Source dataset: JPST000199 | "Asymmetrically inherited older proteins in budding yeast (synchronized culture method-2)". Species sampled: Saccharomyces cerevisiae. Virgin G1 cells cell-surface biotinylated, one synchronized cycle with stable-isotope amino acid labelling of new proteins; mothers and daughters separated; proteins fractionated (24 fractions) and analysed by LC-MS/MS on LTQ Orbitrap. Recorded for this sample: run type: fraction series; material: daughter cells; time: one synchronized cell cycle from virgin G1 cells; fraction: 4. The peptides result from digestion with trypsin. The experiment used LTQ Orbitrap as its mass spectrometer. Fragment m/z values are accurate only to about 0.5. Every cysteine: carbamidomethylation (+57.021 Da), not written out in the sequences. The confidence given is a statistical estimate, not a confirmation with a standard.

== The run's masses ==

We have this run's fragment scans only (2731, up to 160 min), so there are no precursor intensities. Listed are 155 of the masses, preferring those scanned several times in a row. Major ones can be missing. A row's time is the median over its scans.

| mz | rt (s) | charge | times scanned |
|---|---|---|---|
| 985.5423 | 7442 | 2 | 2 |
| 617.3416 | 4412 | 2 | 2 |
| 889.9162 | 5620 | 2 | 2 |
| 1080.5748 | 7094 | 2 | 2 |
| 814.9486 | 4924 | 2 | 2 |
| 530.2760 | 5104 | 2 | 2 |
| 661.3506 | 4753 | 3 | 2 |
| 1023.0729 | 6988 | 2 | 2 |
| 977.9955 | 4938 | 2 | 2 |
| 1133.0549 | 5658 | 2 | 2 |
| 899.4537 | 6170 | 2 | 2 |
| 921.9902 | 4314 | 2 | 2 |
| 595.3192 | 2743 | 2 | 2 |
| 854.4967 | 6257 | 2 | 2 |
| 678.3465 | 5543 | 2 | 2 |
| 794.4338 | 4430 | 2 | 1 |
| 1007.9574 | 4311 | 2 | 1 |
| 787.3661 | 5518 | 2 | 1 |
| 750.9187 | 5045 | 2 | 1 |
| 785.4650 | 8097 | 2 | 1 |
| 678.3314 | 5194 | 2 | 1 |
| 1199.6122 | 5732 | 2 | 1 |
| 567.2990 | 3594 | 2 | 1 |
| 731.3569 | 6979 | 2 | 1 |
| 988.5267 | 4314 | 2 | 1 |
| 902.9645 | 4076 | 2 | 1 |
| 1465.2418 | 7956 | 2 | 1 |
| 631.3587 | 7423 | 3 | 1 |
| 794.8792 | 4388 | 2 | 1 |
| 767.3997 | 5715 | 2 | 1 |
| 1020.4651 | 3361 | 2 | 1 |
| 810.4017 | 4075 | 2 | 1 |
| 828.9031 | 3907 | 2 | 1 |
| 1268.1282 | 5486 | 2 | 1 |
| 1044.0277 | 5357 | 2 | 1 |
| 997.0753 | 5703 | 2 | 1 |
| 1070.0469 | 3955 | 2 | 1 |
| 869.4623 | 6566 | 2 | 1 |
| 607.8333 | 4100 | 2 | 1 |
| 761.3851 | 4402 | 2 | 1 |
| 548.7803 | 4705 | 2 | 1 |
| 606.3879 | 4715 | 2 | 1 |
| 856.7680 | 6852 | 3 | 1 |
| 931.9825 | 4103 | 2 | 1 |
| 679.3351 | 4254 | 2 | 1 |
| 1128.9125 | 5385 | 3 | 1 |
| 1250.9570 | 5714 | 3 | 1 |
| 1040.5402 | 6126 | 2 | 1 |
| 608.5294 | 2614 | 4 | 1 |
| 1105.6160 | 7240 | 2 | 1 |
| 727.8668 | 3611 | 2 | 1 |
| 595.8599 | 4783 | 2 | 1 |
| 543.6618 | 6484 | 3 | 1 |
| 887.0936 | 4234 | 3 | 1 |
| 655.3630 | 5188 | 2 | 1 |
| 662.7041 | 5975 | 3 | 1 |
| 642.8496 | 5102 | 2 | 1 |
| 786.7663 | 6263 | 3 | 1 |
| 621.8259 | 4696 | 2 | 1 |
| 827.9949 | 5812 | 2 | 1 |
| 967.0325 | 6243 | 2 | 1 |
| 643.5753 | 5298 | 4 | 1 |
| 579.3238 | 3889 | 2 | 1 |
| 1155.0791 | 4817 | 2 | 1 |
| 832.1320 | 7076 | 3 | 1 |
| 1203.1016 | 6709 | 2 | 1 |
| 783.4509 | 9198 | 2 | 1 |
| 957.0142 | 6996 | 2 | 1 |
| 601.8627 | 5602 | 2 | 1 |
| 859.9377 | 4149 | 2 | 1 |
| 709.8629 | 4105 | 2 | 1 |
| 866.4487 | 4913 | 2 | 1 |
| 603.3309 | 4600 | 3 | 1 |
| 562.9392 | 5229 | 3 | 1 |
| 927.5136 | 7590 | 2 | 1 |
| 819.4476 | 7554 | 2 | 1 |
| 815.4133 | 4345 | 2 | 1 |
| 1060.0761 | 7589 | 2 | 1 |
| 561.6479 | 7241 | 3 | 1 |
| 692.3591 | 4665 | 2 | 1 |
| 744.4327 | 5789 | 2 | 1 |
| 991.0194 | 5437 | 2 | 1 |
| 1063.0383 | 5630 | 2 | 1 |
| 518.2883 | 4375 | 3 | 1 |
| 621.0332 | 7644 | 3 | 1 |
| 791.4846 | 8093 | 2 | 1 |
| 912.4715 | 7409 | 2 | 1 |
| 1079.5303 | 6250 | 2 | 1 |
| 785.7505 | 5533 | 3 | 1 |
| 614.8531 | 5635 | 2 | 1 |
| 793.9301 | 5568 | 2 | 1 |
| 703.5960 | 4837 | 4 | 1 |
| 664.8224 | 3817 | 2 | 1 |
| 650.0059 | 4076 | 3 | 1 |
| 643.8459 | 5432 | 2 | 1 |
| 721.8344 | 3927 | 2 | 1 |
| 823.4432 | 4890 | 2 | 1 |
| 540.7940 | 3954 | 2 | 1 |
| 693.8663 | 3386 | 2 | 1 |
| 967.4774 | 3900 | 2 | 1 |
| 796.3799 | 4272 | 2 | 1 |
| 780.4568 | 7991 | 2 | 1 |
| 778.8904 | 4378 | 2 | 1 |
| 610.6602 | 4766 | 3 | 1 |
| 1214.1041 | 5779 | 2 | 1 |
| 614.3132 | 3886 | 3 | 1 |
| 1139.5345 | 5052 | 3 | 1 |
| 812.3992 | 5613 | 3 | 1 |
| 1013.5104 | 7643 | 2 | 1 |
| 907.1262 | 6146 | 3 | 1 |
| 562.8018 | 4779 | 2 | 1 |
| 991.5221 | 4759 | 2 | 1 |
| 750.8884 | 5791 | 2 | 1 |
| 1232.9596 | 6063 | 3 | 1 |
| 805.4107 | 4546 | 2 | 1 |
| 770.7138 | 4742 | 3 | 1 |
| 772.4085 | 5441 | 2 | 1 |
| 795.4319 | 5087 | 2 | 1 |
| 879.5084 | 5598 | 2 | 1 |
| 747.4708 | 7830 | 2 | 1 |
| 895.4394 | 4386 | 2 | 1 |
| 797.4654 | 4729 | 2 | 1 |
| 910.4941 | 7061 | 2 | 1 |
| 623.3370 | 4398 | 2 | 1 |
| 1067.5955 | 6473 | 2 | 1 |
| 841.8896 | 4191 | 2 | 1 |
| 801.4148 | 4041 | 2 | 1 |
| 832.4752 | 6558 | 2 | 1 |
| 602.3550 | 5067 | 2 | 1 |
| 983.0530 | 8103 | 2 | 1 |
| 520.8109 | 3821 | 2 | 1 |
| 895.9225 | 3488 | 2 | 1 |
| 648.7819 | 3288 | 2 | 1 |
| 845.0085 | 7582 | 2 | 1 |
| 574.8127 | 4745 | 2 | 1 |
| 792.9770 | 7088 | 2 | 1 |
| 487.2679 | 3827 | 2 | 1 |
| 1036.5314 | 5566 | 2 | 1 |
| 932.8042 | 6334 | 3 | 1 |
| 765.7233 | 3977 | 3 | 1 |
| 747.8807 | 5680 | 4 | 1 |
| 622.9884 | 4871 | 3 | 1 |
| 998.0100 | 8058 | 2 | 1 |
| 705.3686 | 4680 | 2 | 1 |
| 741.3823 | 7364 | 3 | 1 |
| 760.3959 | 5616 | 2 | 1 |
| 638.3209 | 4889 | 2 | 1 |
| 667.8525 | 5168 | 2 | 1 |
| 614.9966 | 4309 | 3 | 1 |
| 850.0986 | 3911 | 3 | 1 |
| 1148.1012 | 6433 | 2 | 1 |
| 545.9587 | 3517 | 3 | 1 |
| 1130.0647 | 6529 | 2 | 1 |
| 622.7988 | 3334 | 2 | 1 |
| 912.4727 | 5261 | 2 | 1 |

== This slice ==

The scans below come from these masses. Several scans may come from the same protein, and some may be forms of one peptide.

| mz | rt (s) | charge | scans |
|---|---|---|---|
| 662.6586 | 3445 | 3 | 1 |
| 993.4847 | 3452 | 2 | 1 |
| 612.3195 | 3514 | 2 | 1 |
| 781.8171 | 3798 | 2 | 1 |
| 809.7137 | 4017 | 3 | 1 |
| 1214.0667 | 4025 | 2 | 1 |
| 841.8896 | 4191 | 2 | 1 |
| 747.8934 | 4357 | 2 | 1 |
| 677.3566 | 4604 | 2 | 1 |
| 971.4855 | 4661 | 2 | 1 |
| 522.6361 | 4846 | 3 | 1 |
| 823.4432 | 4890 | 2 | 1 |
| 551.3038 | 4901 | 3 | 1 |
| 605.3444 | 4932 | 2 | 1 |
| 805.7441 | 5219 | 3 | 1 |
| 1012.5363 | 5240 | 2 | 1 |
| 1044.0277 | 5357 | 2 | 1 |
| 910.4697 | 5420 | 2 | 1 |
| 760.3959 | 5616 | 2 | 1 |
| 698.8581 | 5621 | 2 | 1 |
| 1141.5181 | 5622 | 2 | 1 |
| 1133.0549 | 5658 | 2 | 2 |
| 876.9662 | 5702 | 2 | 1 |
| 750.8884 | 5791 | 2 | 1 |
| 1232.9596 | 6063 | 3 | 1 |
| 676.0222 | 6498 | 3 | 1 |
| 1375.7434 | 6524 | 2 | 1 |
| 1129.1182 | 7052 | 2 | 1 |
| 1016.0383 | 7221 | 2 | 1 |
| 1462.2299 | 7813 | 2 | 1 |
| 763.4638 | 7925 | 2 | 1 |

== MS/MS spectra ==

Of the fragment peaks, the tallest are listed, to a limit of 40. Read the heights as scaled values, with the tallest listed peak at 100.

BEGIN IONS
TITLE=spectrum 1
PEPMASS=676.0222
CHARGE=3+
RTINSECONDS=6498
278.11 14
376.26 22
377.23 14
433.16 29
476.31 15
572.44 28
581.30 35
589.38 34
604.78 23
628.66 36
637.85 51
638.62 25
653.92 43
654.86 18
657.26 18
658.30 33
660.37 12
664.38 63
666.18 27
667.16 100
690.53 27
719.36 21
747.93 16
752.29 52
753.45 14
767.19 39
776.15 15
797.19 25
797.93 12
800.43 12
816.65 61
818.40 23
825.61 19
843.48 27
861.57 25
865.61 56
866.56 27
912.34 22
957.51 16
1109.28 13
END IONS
What each peak is: b2 at 278.11; y4 at 376.26; y5 at 433.16; b4 at 476.31; y12-18(2+) or y7-17 at 572.44; y12(2+) at 581.30; y7 at 589.38; b10(2+) at 604.78; y13(2+) at 637.85; y8 at 690.53; b12(2+) at 719.36; b13(2+) at 747.93; b6 at 752.29; b6 M+1 at 753.45; y15(2+) at 776.15; y9 at 818.40; y16(2+) at 825.61; b16(2+) at 861.57; b7 at 865.61; b7 M+1 at 866.56; b17(2+) at 912.34
Sequence: YNVVYIIDEVQTGVGATGK
Confidence: 99%

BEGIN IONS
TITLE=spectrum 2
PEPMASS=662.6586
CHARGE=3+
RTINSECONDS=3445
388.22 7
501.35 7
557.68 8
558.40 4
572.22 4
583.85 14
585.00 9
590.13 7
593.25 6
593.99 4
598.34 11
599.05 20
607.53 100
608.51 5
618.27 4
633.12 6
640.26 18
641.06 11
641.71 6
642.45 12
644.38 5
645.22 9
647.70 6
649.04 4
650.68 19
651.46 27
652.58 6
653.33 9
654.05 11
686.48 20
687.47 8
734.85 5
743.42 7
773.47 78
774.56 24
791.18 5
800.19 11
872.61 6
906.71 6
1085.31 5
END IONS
What each peak is: y3 at 388.22; y4 at 501.35; b10(2+) at 557.68; b5 at 572.22; b11-18(2+) at 598.34; b11(2+) at 607.53; y12(2+) or b12(2+) at 650.68; y6 at 686.48; b14(2+) at 743.42; y7 at 773.47; y7 M+1 at 774.56; b15(2+) at 800.19; y8 at 872.61; b17(2+) at 906.71
Sequence: KEDAQDQANNVSGQINVR
Confidence: 90%

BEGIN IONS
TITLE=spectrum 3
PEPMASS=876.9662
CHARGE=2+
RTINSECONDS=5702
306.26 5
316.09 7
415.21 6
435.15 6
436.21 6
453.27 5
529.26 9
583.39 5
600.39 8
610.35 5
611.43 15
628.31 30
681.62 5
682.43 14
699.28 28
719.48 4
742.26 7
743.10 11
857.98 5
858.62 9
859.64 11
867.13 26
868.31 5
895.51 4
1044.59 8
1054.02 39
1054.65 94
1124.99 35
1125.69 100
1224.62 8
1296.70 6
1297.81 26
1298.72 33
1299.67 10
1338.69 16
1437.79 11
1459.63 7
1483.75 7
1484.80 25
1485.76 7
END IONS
What each peak is: b2 at 316.09; b3 at 415.21; b4 at 529.26; a5 at 600.39; b5-18 at 610.35; b5 at 628.31; b6-17 at 682.43; b6 at 699.28; y13(2+) at 719.48; y9 at 1054.65; y10 at 1125.69; y11 at 1224.62; y12 at 1338.69; y13 at 1437.79
Sequence: WEVNVAPESTVLQFK[+6.0201]
Confidence: 90%

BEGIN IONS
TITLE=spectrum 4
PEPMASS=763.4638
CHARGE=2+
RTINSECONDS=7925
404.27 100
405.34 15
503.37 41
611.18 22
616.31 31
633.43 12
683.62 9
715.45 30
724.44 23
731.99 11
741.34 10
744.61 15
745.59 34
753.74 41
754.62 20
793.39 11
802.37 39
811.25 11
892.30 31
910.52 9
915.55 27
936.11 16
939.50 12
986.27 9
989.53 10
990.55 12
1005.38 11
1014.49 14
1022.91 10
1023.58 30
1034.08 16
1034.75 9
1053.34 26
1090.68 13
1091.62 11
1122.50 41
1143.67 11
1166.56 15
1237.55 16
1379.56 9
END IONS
What each peak is: y4 at 404.27; y4 M+1 at 405.34; y5 at 503.37; b6 at 611.18; y6 at 616.31; y7 at 715.45; b7 at 724.44; b8-18 at 793.39; y8 at 802.37; b8 at 811.25; b9 at 910.52; y9 at 915.55; y10 at 1014.49; b10 at 1023.58; b11 at 1122.50; y11 at 1143.67; b12 at 1237.55; b14 at 1379.56
Sequence: VAVLEVISVLVDAAK
Confidence: 99%

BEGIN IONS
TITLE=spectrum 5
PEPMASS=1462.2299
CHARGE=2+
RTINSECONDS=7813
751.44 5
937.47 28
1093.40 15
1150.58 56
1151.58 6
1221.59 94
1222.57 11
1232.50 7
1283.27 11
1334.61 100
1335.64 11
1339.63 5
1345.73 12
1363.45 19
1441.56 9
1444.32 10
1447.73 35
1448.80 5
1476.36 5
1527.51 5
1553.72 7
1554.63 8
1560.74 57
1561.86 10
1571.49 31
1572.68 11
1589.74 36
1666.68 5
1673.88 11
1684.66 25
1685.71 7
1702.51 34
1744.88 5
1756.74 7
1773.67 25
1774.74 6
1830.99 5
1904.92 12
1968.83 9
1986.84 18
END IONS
What each peak is: y7 at 751.44; y9 at 937.47; y11 at 1093.40; y12 at 1150.58; y12 M+1 at 1151.58; y13 at 1221.59; y13 M+1 at 1222.57; y26(2+) at 1283.27; y14 at 1334.61; y14 M+1 at 1335.64; y27(2+) at 1339.63; b13 at 1363.45; y15 at 1447.73; y15 M+1 at 1448.80; b14 at 1476.36; y16 at 1560.74; y16 M+1 at 1561.86; b15 at 1589.74; y17 at 1673.88; b16-18 at 1684.66; b16 at 1702.51; y18 at 1744.88; b17-17 at 1756.74; b17 at 1773.67; b17 M+1 at 1774.74; b18 at 1830.99; y19 at 1904.92; b20-18 at 1968.83; b20 at 1986.84
Sequence: NMITGTSQADCAILIIAGGVGEFEAGISK
Confidence: 99%

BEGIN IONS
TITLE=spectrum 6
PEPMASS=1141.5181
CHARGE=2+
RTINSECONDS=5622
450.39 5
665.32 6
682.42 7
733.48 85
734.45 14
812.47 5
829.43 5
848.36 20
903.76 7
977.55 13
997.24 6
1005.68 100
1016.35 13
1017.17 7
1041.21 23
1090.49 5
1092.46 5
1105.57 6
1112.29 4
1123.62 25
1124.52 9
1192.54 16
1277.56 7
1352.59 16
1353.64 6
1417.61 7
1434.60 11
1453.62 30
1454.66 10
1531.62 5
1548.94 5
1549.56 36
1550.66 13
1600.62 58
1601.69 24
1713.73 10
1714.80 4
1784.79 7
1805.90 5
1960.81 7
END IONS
What each peak is: y3 at 450.39; b7-17 at 665.32; b7 at 682.42; y5 at 733.48; y5 M+1 at 734.45; b8-17 at 812.47; b8 at 829.43; y6 at 848.36; y7 at 977.55; y16(2+) at 1005.68; y17(2+) at 1041.21; b10 at 1090.49; y8 at 1105.57; y9 at 1192.54; a12 at 1277.56; y10 at 1352.59; y10 M+1 at 1353.64; b13-17 at 1417.61; b13 at 1434.60; y11 at 1453.62; y11 M+1 at 1454.66; b14-18 at 1531.62; b14 at 1549.56; b14 M+1 at 1550.66; y12 at 1600.62; y12 M+1 at 1601.69; y13 at 1713.73; y13 M+1 at 1714.80; y14 at 1784.79; b17 at 1960.81
Sequence: NSAPQAIFTCSQEDPWQFR
Confidence: 99%

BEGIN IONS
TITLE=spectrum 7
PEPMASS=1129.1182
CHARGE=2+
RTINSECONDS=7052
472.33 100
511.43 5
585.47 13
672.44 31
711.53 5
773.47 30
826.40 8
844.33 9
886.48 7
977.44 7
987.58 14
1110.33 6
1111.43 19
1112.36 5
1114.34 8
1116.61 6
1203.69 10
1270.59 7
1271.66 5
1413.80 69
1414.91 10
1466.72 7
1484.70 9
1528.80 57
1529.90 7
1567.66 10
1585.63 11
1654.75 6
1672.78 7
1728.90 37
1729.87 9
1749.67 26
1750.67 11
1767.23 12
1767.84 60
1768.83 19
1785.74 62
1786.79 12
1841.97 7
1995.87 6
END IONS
What each peak is: y4 at 472.33; b5-18 at 511.43; y5 at 585.47; y6 at 672.44; b7-18 at 711.53; y7 at 773.47; b8-18 at 826.40; b8 at 844.33; y8 at 886.48; y9 at 987.58; y10 at 1116.61; y11 at 1203.69; b12 at 1270.59; b12 M+1 at 1271.66; y13 at 1413.80; y13 M+1 at 1414.91; b14-18 at 1466.72; b14 at 1484.70; y14 at 1528.80; y14 M+1 at 1529.90; b15 at 1585.63; b16-18 at 1654.75; b16 at 1672.78; y16 at 1728.90; y16 M+1 at 1729.87; b17-18 at 1767.84; b17-18 M+1 at 1768.83; y17 at 1841.97
Sequence: TNSIISLDPLSETLTSIPISR
Confidence: 99%

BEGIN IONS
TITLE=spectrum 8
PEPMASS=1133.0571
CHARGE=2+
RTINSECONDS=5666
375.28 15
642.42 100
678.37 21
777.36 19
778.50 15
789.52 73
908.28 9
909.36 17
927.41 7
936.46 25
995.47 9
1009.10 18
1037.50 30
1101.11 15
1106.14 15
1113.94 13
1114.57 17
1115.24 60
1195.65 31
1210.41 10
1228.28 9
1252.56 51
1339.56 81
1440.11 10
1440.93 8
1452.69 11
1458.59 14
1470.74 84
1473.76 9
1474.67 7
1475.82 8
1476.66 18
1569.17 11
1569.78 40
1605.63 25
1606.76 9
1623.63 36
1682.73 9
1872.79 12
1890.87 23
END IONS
What each peak is: nothing assigned
Sequence: no reliable match

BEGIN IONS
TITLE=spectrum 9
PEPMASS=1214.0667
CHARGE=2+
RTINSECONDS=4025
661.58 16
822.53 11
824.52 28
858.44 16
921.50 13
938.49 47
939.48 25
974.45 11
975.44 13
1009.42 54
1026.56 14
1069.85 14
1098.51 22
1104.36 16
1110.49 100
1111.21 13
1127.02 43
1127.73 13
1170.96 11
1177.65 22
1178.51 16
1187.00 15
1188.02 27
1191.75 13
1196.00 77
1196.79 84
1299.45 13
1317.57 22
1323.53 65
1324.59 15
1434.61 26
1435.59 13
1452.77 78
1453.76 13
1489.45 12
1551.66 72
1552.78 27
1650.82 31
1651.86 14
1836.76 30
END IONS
What each peak is: y7 at 824.52; b10-18 at 858.44; y8-17 at 921.50; y8 at 938.49; y8 M+1 at 939.48; b11 at 975.44; y9 at 1009.42; y19(2+) at 1026.56; y20(2+) at 1069.85; y21(2+) at 1098.51; b12 at 1104.36; y10 at 1110.49; y22(2+) at 1127.02; y23(2+) at 1170.96; b14-18 at 1299.45; b14 at 1317.57; y12 at 1323.53; y12 M+1 at 1324.59; y13-18 at 1434.61; y13-18 M+1 at 1435.59; y13 at 1452.77; y13 M+1 at 1453.76; b16 at 1489.45; y14 at 1551.66; y14 M+1 at 1552.78; y15 at 1650.82; y15 M+1 at 1651.86; y17 at 1836.76
Sequence: SSGGSSQGEVVENVTANYAEDAKK
Confidence: 99%

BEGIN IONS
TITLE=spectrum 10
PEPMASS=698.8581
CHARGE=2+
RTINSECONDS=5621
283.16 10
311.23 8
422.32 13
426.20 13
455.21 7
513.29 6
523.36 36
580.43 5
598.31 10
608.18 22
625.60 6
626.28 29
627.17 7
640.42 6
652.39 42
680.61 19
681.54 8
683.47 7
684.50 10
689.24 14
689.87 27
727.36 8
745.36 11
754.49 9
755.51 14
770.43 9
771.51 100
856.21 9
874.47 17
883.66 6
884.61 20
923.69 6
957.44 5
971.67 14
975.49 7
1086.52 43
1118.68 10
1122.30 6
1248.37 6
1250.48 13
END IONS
What each peak is: a2 at 283.16; b2 at 311.23; b3 at 426.20; b4 at 513.29; a5 at 598.31; y10(2+) at 625.60; b5 at 626.28; b5 M+1 at 627.17; y5-18 at 640.42; precursor-18(2+) at 689.87; y6-17 at 754.49; y6 at 771.51; y7 at 884.61; y8 at 971.67; y9 at 1086.52
Sequence: FYDSILETFQK[+6.0201]
Confidence: 99%

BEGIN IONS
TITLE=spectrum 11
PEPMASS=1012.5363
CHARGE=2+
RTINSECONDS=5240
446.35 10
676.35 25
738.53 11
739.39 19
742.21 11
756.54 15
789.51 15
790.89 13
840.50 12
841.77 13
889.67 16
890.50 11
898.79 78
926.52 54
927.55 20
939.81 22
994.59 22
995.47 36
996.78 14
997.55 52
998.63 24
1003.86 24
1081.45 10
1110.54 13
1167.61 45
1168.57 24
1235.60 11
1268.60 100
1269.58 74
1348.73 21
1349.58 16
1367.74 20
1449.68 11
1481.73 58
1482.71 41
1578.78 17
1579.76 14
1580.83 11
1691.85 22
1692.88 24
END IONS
What each peak is: y4 at 446.35; y6 at 676.35; b7-17 at 739.39; b7 at 756.54; y7 at 789.51; y15(2+) at 790.89; b8-17 at 840.50; y16(2+) at 841.77; y17-18(2+) at 889.67; y17(2+) at 898.79; y8 at 926.52; y8 M+1 at 927.55; y9 at 997.55; y9 M+1 at 998.63; b11-17 at 1081.45; y10 at 1110.54; y11 at 1167.61; y11 M+1 at 1168.57; b12 at 1235.60; y12 at 1268.60; y12 M+1 at 1269.58; b13 at 1348.73; b13 M+1 at 1349.58; y13 at 1367.74; b14 at 1449.68; y14 at 1481.73; y14 M+1 at 1482.71; b15 at 1578.78; b15 M+1 at 1579.76; y15 at 1580.83; b16 at 1691.85; b16 M+1 at 1692.88
Sequence: LDNTVNVTGLAHITEIADK
Confidence: 99%

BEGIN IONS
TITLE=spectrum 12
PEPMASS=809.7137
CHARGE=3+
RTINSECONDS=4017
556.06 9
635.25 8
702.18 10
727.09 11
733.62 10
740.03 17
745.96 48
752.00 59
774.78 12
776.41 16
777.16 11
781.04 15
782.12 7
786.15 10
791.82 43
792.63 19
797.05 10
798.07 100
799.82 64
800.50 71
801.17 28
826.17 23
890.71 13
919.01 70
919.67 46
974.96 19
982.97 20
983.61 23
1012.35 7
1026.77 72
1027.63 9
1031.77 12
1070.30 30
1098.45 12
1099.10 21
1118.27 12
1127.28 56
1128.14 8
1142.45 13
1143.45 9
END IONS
Same neutral mass as scan 9, in a different charge state and at about the same time. Shared peaks include scan 9's y19(2+), y20(2+), y21(2+) and y22(2+).
What each peak is: y10(2+) at 556.06; y13(2+) at 727.09; y22(3+) at 752.00; y14(2+) at 776.41; y23(3+) at 781.04; y15(2+) at 826.17; y16(2+) at 890.71; y17(2+) at 919.01; b19(2+) at 919.67; y18(2+) at 982.97; y19(2+) at 1026.77; y20(2+) at 1070.30; y21(2+) at 1098.45; y22(2+) at 1127.28
Sequence: SSGGSSQGEVVENVTANYAEDAKK
Confidence: 90%

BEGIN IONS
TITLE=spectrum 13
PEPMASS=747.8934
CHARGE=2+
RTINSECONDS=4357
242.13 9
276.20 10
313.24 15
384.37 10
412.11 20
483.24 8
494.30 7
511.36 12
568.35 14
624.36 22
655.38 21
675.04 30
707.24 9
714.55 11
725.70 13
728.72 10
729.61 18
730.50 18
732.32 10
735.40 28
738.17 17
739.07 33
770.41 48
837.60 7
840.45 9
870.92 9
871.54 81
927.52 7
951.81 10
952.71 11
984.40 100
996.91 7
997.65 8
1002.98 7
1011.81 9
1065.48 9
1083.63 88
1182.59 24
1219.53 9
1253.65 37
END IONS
What each peak is: b2 at 242.13; y2 at 276.20; b3 at 313.24; a4 at 384.37; a5 at 483.24; b5-17 at 494.30; b5 at 511.36; y4 at 568.35; b6 at 624.36; y5 at 655.38; precursor-18(2+) at 739.07; y6 at 770.41; b8 at 840.45; y7 at 871.54; b9 at 927.52; y8 at 984.40; y9-18 at 1065.48; y9 at 1083.63; y10 at 1182.59; b11 at 1219.53; y11 at 1253.65
Sequence: LQAVVLTDSYETR
Confidence: 99%

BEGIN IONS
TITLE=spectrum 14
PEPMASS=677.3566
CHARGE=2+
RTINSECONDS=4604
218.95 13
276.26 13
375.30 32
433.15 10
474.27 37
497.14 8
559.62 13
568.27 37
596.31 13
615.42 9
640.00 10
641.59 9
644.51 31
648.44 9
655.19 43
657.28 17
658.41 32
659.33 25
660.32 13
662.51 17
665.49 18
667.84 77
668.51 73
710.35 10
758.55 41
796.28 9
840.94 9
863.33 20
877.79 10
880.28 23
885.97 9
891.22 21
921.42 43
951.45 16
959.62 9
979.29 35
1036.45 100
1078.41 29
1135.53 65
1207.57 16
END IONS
What each peak is: b2 at 218.95; y2 at 276.26; y3 at 375.30; b4 at 433.15; y4 at 474.27; y10(2+) or a5 at 568.27; b5 at 596.31; y6 at 644.51; precursor-18(2+) at 668.51; b6 at 710.35; y7 at 758.55; b8-17 at 863.33; b8 at 880.28; y8 at 921.42; a9 at 951.45; b9 at 979.29; y9 at 1036.45; b10 at 1078.41; y10 at 1135.53; b11 at 1207.57
Sequence: AFVDYNGIVVEK
Confidence: 99%

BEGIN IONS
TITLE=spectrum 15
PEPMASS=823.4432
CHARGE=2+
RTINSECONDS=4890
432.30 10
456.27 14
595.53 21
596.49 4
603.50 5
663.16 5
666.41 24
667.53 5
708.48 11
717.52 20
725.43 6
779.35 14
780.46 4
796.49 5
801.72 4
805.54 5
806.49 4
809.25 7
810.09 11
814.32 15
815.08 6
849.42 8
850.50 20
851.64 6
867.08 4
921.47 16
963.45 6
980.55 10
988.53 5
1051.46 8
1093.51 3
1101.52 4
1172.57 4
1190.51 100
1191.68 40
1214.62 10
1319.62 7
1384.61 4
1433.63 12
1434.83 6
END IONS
What each peak is: y4 at 432.30; b4 at 456.27; y5 at 595.53; y5 M+1 at 596.49; y6 at 666.41; y6 M+1 at 667.53; b7-17 or y14-18(2+) at 708.48; y14(2+) at 717.52; b7 at 725.43; y7 at 779.35; y7 M+1 at 780.46; b8 at 796.49; precursor-18(2+) at 814.32; b9-18 at 849.42; y8 at 850.50; y8 M+1 at 851.64; y9 at 921.47; b10-17 at 963.45; b10 at 980.55; b11 at 1051.46; y11 at 1093.51; y12-18 at 1172.57; y12 at 1190.51; y12 M+1 at 1191.68; b12 at 1214.62; y13 at 1319.62; b14 at 1384.61; y14 at 1433.63; y14 M+1 at 1434.83
Sequence: IVNEPTAAAIAYGLDK
Confidence: 99%

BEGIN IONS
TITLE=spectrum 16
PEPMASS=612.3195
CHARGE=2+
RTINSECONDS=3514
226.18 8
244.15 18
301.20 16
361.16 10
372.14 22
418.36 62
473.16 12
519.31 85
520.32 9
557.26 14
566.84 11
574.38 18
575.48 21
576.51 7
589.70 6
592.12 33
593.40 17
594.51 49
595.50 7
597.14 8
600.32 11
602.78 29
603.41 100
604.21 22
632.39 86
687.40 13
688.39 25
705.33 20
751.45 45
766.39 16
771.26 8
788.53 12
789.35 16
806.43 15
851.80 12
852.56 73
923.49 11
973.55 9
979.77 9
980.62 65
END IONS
What each peak is: b2-18 at 226.18; b2 at 244.15; b3 at 301.20; b4 at 372.14; b5 at 473.16; precursor-18(2+) at 603.41; y7 at 751.45; y8 at 852.56; y9 at 923.49; y10 at 980.62
Sequence: NEGATLITGGER[+6.0201]
Confidence: 50%

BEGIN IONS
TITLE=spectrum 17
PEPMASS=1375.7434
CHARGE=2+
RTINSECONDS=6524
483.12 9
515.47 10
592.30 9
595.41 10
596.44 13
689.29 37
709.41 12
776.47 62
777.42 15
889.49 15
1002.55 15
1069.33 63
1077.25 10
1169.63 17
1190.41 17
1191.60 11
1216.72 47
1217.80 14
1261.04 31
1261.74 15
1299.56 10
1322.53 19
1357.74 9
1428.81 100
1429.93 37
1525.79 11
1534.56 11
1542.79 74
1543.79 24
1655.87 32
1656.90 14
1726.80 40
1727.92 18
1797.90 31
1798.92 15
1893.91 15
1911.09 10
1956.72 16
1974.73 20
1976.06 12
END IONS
What each peak is: y6 at 592.30; y7 at 689.29; y8 at 776.47; y8 M+1 at 777.42; y9 at 889.49; y10 at 1002.55; y21(2+) at 1069.33; y23(2+) at 1169.63; y12 at 1216.72; y12 M+1 at 1217.80; y25(2+) at 1261.04; b13 at 1322.53; y14 at 1428.81; y14 M+1 at 1429.93; y15-17 at 1525.79; y15 at 1542.79; y15 M+1 at 1543.79; y16 at 1655.87; y16 M+1 at 1656.90; y17 at 1726.80; y17 M+1 at 1727.92; y18 at 1797.90; y18 M+1 at 1798.92; y19-17 at 1893.91; y19 at 1911.09
Sequence: NDAITVPEIAALNPDTLLISPGPGHPK
Confidence: 99%

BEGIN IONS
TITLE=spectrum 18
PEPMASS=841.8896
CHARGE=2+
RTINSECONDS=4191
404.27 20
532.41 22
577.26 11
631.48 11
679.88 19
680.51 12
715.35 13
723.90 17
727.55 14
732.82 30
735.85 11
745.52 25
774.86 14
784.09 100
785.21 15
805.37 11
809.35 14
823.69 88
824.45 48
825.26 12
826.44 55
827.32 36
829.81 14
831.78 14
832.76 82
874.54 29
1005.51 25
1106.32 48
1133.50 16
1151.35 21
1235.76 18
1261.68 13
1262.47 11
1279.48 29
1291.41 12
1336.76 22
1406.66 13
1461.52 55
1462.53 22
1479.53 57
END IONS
What each peak is: y4 at 404.27; y5 at 532.41; b5 at 577.26; y6 at 631.48; y13-18(2+) at 723.90; y13(2+) at 732.82; y7 at 745.52; b7 at 809.35; precursor-18(2+) at 832.76; y8 at 874.54; y9 at 1005.51; y10 at 1106.32; b10-18 at 1133.50; b10 at 1151.35; y11 at 1235.76; b11-18 at 1261.68; b11 at 1279.48; y12 at 1336.76; b13-18 at 1461.52; b13-18 M+1 at 1462.53; b13 at 1479.53
Sequence: SMQTETMENVQSIGK
Confidence: 99%

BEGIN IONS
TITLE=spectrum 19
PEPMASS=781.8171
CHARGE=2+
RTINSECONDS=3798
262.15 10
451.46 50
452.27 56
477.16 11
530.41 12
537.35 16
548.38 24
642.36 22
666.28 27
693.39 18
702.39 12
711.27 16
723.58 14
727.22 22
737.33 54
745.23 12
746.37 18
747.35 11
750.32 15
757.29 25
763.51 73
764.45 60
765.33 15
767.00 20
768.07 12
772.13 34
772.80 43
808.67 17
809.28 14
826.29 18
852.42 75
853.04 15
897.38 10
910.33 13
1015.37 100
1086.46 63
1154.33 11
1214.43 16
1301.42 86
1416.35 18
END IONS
What each peak is: b2 at 262.15; b4 at 477.16; y4 at 537.35; b5 at 548.38; y11-18(2+) at 642.36; y5 at 666.28; b6-18 at 693.39; b6 at 711.27; y6 at 737.33; precursor-18(2+) at 772.80; b7-17 at 809.28; b7 at 826.29; y7 at 852.42; b8 at 897.38; y8 at 1015.37; y9 at 1086.46; b10 at 1154.33; y10 at 1214.43; y11 at 1301.42; b12 at 1416.35
Sequence: TCSQAYDAEQMMK
Confidence: 99%

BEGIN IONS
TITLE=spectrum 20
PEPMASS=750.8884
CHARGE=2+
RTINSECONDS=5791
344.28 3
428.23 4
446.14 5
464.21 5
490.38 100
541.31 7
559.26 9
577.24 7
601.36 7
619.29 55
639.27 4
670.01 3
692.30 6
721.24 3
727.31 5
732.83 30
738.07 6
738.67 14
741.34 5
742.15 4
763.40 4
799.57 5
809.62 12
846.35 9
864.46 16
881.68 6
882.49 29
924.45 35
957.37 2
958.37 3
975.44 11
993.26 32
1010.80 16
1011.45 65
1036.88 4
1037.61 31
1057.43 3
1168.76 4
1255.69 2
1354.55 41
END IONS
What each peak is: b5-18 at 446.14; b5 at 464.21; b6-18 at 559.26; b6 at 577.24; y12-18(2+) at 670.01; b7 at 692.30; y6 at 738.67; b8 at 763.40; y7 at 809.62; y8 at 924.45; y9 at 1037.61; y10 at 1168.76
Sequence: GSSTMIDALEPFVK[+6.0201]
Confidence: 90%

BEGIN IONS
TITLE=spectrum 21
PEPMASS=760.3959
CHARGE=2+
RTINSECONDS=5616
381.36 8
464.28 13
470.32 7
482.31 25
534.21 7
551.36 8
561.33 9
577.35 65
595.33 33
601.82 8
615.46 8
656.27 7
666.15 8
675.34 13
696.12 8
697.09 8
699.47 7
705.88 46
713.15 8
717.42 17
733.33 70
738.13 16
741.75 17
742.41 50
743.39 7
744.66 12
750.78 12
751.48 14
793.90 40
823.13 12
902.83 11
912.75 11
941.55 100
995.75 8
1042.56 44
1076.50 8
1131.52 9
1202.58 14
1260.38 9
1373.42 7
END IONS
What each peak is: a5 at 551.36; b5-18 at 561.33; y10(2+) at 601.82; y5 at 615.46; y11(2+) at 675.34; precursor-18(2+) at 751.48; y8 at 941.55; y9 at 1042.56; b10 at 1131.52; y10 at 1202.58
Sequence: LGFCTPNDIIELK
Confidence: 99%

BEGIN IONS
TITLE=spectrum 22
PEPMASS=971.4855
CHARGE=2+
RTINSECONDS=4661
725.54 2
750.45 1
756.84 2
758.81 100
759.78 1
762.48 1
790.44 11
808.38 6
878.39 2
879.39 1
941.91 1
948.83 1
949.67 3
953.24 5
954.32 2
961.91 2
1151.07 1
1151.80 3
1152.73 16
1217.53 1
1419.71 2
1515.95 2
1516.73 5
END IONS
What each peak is: y6 at 725.54; y14(2+) at 758.81; b7 at 790.44; y15(2+) at 808.38; y10 at 1152.73; b11 at 1217.53; y13 at 1419.71; y14 at 1516.73
Sequence: YYVPPGIPTNDTSNLER[+6.0201]
Confidence: 90%

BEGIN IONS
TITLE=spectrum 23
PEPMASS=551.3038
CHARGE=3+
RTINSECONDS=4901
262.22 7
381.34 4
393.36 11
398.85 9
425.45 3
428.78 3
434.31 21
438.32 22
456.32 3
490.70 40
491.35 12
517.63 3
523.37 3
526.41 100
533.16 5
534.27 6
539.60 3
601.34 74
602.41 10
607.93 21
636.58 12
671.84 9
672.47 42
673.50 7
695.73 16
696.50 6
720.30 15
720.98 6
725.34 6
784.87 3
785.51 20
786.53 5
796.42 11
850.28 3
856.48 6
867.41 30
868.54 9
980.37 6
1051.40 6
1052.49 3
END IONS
Relative to scan 15, the neutral mass is about 6.02 Da heavier. The peaks in common include scan 15's b4, b7, b8 and b11. Moved by the same mass: that scan's y4 to 438.32, y5 to 601.34, y6 to 672.47, y7 to 785.51, y8 to 856.48.
What each peak is: y3 at 381.34; y7(2+) at 393.36; b8(2+) at 398.85; b9-18(2+) at 425.45; y8(2+) at 428.78; b9(2+) at 434.31; y4 at 438.32; b4 at 456.32; b10(2+) at 490.70; b11(2+) at 526.41; y5 at 601.34; y5 M+1 at 602.41; b12(2+) at 607.93; b13(2+) at 636.58; y6 at 672.47; y6 M+1 at 673.50; y14(2+) at 720.30; b7 at 725.34; y7 at 785.51; y7 M+1 at 786.53; b8 at 796.42; y8 at 856.48; b9 at 867.41; b9 M+1 at 868.54; b11 at 1051.40; b11 M+1 at 1052.49
Sequence: IVNEPTAAAIAYGLDK[+6.0201]
Confidence: 99%

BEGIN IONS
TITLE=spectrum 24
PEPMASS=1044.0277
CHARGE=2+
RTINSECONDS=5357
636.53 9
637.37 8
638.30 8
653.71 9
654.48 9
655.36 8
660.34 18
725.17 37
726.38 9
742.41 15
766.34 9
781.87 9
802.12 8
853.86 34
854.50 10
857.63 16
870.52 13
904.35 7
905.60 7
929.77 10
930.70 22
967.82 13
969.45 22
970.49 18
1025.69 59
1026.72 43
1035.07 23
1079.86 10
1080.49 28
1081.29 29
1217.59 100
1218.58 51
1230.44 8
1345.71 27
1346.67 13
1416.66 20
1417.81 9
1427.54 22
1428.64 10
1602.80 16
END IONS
What each peak is: y5 at 660.34; b7-17 at 725.17; b7 at 742.41; y13(2+) at 802.12; y14-18(2+) at 857.63; b8 at 870.52; y7 at 904.35; b16-18(2+) at 905.60; y16(2+) at 930.70; precursor-18(2+) at 1035.07; y10 at 1217.59; y10 M+1 at 1218.58; y11 at 1345.71; y11 M+1 at 1346.67; y12 at 1416.66; y12 M+1 at 1417.81; b13 at 1427.54; b13 M+1 at 1428.64; y13 at 1602.80
Sequence: NLGAEWAKPSEEDLWTIK
Confidence: 99%

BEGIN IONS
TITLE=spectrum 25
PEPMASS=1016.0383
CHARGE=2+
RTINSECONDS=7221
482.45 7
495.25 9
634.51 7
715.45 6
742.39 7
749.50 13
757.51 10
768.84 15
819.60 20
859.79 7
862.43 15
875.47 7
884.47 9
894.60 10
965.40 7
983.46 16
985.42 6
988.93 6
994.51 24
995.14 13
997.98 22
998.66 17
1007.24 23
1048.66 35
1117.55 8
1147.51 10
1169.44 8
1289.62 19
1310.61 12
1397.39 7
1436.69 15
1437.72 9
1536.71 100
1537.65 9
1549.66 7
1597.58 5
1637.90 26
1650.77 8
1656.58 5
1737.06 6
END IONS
What each peak is: b4 at 495.25; y6 at 634.51; y7 at 749.50; y14(2+) at 768.84; y15(2+) at 819.60; y8 at 862.43; b7 at 884.47; b8-18 at 965.40; b8 at 983.46; precursor-18(2+) at 1007.24; y10 at 1048.66; y11 at 1147.51; b10 at 1169.44; y12 at 1310.61; y14 at 1536.71; y14 M+1 at 1537.65; b14 at 1597.58; y15 at 1637.90; y16 at 1737.06
Sequence: FFVTPEYVSVLDSLSLSK
Confidence: 99%

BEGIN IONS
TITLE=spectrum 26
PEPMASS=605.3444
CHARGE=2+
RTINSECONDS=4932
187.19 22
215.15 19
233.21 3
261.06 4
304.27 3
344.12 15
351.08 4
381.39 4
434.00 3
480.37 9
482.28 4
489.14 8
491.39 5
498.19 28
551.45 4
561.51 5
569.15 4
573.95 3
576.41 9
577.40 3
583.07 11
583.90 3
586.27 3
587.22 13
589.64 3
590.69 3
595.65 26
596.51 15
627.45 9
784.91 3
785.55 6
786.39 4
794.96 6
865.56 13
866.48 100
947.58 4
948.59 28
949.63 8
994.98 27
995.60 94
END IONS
What each peak is: a2 at 187.19; b2 at 215.15; b3 at 344.12; y3 at 381.39; y8(2+) at 434.00; y4 at 480.37; y9(2+) at 498.19; y5 at 627.45; y8 at 866.48; y9 at 995.60
Sequence: TIEPAAFVLDK[+6.0201]
Confidence: 99%

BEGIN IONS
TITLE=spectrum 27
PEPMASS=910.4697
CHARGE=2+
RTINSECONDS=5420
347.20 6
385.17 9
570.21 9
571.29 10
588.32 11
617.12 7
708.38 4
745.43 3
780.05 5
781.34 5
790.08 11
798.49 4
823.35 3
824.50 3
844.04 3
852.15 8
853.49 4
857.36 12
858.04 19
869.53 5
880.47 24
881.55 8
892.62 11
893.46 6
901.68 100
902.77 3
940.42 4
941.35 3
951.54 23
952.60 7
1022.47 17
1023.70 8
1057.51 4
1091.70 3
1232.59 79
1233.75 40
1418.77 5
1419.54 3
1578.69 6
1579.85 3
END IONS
What each peak is: b3-17 at 385.17; b5-18 at 570.21; b5-17 at 571.29; b5 at 588.32; y12(2+) at 617.12; y6 at 708.38; b7-17 at 781.34; y15(2+) at 790.08; b7 at 798.49; y7 at 823.35; b8 at 869.53; y8 at 880.47; y8 M+1 at 881.55; precursor-18(2+) at 901.68; b9 at 940.42; b9 M+1 at 941.35; y9 at 951.54; y9 M+1 at 952.60; y10 at 1022.47; y12 at 1232.59; y12 M+1 at 1233.75; y14 at 1418.77; y15 at 1578.69; y15 M+1 at 1579.85
Sequence: QLCGEPLAAGDYLTLAK
Confidence: 99%

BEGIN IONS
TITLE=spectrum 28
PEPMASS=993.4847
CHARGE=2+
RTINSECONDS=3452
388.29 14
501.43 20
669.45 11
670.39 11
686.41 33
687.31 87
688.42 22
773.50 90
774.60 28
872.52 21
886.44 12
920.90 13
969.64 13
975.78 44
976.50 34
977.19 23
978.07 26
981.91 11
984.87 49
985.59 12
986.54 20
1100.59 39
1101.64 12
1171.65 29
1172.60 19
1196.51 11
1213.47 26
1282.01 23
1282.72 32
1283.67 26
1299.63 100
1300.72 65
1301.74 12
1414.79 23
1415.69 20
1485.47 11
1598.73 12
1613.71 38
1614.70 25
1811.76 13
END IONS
Same neutral mass as scan 2, in a different charge state and at about the same time. Recurring here: scan 2's y3, y4, y6, y7 and y8.
What each peak is: y3 at 388.29; y4 at 501.43; b6-18 or y6-17 at 669.45; b6-17 at 670.39; y6 at 686.41; b6 at 687.31; b6 M+1 at 688.42; y7 at 773.50; y7 M+1 at 774.60; y8 at 872.52; b8 at 886.44; y9-17 at 969.64; precursor-18(2+) at 984.87; y9 at 986.54; y10 at 1100.59; y10 M+1 at 1101.64; y11 at 1171.65; y11 M+1 at 1172.60; b11-17 at 1196.51; b11 at 1213.47; b12-18 or y12-17 at 1282.72; y12 at 1299.63; y12 M+1 at 1300.72; y13 at 1414.79; y13 M+1 at 1415.69; b14 at 1485.47; b15 at 1598.73; y15 at 1613.71; y15 M+1 at 1614.70; b17 at 1811.76
Sequence: KEDAQDQANNVSGQINVR
Confidence: 99%

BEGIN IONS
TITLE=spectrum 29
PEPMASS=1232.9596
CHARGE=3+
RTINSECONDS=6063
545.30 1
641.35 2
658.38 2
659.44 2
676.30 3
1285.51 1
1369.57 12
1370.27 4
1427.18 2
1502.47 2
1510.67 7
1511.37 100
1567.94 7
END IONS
What each peak is: nothing assigned
Sequence: not identified

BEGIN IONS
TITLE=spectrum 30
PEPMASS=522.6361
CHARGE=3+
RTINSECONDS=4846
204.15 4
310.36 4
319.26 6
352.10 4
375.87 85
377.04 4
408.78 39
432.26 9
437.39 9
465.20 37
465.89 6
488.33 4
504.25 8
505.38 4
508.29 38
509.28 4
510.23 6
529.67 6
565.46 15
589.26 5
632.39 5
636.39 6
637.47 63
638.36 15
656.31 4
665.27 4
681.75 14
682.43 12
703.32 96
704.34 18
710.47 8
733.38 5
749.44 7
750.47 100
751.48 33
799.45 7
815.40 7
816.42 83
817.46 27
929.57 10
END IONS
What each peak is: y6(2+) at 352.10; b7(2+) at 375.87; y7(2+) at 408.78; b8(2+) at 432.26; y8(2+) at 465.20; y4 at 488.33; y10(2+) at 589.26; b6 at 637.47; b6 M+1 at 638.36; y6 at 703.32; y6 M+1 at 704.34; b13(2+) at 710.47; b7 at 750.47; b7 M+1 at 751.48; y7-17 at 799.45; y7 at 816.42; y7 M+1 at 817.46; y8 at 929.57
Sequence: MSGLFTIISKDLLK
Confidence: 90%

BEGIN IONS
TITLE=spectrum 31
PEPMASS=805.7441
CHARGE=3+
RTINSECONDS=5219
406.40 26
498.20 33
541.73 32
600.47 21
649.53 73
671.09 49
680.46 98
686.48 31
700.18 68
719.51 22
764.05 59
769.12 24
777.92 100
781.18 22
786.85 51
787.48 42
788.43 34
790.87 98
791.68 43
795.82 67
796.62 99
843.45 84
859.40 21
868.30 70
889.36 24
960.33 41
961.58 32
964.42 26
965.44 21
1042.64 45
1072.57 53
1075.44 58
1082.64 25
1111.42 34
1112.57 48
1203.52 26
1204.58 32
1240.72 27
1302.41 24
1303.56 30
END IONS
What each peak is: y12(2+) at 671.09; y6 at 680.46; y14(2+) at 764.05; b15-18(2+) at 777.92; b15(2+) at 786.85; y7 at 843.45; b16-18(2+) at 859.40; b16(2+) at 868.30; b8 at 889.36; b20(2+) at 1072.57; b10 at 1075.44
Sequence: FEENPSNASVSPVTIYPTPIPR
Confidence: 60%

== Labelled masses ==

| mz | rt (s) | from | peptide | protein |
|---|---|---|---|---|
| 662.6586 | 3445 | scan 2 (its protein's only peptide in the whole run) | KEDAQDQANNVSGQINVR | SIS2 (rests on one peptide) |
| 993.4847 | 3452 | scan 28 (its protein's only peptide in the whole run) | KEDAQDQANNVSGQINVR | SIS2 (rests on one peptide) |
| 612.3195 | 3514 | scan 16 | NEGATLITGGER[+6.0201] (only a guess) | ALD4, if the peptide is right |
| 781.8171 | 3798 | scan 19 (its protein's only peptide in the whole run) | TCSQAYDAEQMMK | ECM32 (rests on one peptide) |
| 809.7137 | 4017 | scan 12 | SSGGSSQGEVVENVTANYAEDAKK | LYS2 |
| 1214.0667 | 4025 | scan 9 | SSGGSSQGEVVENVTANYAEDAKK | LYS2 |
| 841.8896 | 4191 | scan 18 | SMQTETMENVQSIGK | TOM1 |
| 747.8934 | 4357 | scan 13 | LQAVVLTDSYETR | GCD6 |
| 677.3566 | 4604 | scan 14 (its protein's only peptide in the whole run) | AFVDYNGIVVEK | NTH1 (rests on one peptide) |
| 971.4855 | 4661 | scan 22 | YYVPPGIPTNDTSNLER[+6.0201] | BBC1 |
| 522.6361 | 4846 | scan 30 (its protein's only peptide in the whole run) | MSGLFTIISKDLLK | YOL046C (rests on one peptide) |
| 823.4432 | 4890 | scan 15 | IVNEPTAAAIAYGLDK | KAR2 |
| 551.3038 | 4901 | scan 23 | IVNEPTAAAIAYGLDK[+6.0201] | KAR2 |
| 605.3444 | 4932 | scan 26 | TIEPAAFVLDK[+6.0201] | GCD6 |
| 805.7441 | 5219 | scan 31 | FEENPSNASVSPVTIYPTPIPR (uncertain) | GSH2, if the peptide is right |
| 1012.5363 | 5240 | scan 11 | LDNTVNVTGLAHITEIADK | RRP5 |
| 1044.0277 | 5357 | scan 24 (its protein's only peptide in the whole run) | NLGAEWAKPSEEDLWTIK | SNF1 (rests on one peptide) |
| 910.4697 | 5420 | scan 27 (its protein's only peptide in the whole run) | QLCGEPLAAGDYLTLAK | AFG1 (rests on one peptide) |
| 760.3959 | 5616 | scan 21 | LGFCTPNDIIELK | MTR4 |
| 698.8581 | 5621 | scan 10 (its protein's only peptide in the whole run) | FYDSILETFQK[+6.0201] | TCD1 (rests on one peptide) |
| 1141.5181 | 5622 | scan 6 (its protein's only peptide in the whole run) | NSAPQAIFTCSQEDPWQFR | PSK1 (rests on one peptide) |
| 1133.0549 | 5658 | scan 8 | unknown | - |
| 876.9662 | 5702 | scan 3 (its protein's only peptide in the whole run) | WEVNVAPESTVLQFK[+6.0201] | DSK2 (rests on one peptide) |
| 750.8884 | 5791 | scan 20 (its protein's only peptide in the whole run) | GSSTMIDALEPFVK[+6.0201] | DAK1 (rests on one peptide) |
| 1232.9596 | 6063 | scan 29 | unknown | - |
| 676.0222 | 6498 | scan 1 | YNVVYIIDEVQTGVGATGK | UGA1 |
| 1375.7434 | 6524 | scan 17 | NDAITVPEIAALNPDTLLISPGPGHPK | TRP3 |
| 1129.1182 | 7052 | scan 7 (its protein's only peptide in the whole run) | TNSIISLDPLSETLTSIPISR | PPM2 (rests on one peptide) |
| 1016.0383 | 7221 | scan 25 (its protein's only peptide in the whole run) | FFVTPEYVSVLDSLSLSK | TYW3 (rests on one peptide) |
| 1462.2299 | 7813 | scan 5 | NMITGTSQADCAILIIAGGVGEFEAGISK | TEF1 |
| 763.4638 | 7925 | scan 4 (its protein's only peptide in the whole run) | VAVLEVISVLVDAAK | HEF3 (rests on one peptide) |

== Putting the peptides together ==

- Scans 13 and 26: 2 peptides of Translation initiation factor eIF2B subunit epsilon (GCD6, P32501). These scans cover residues 27-39 and 179-189 of its 712 residues.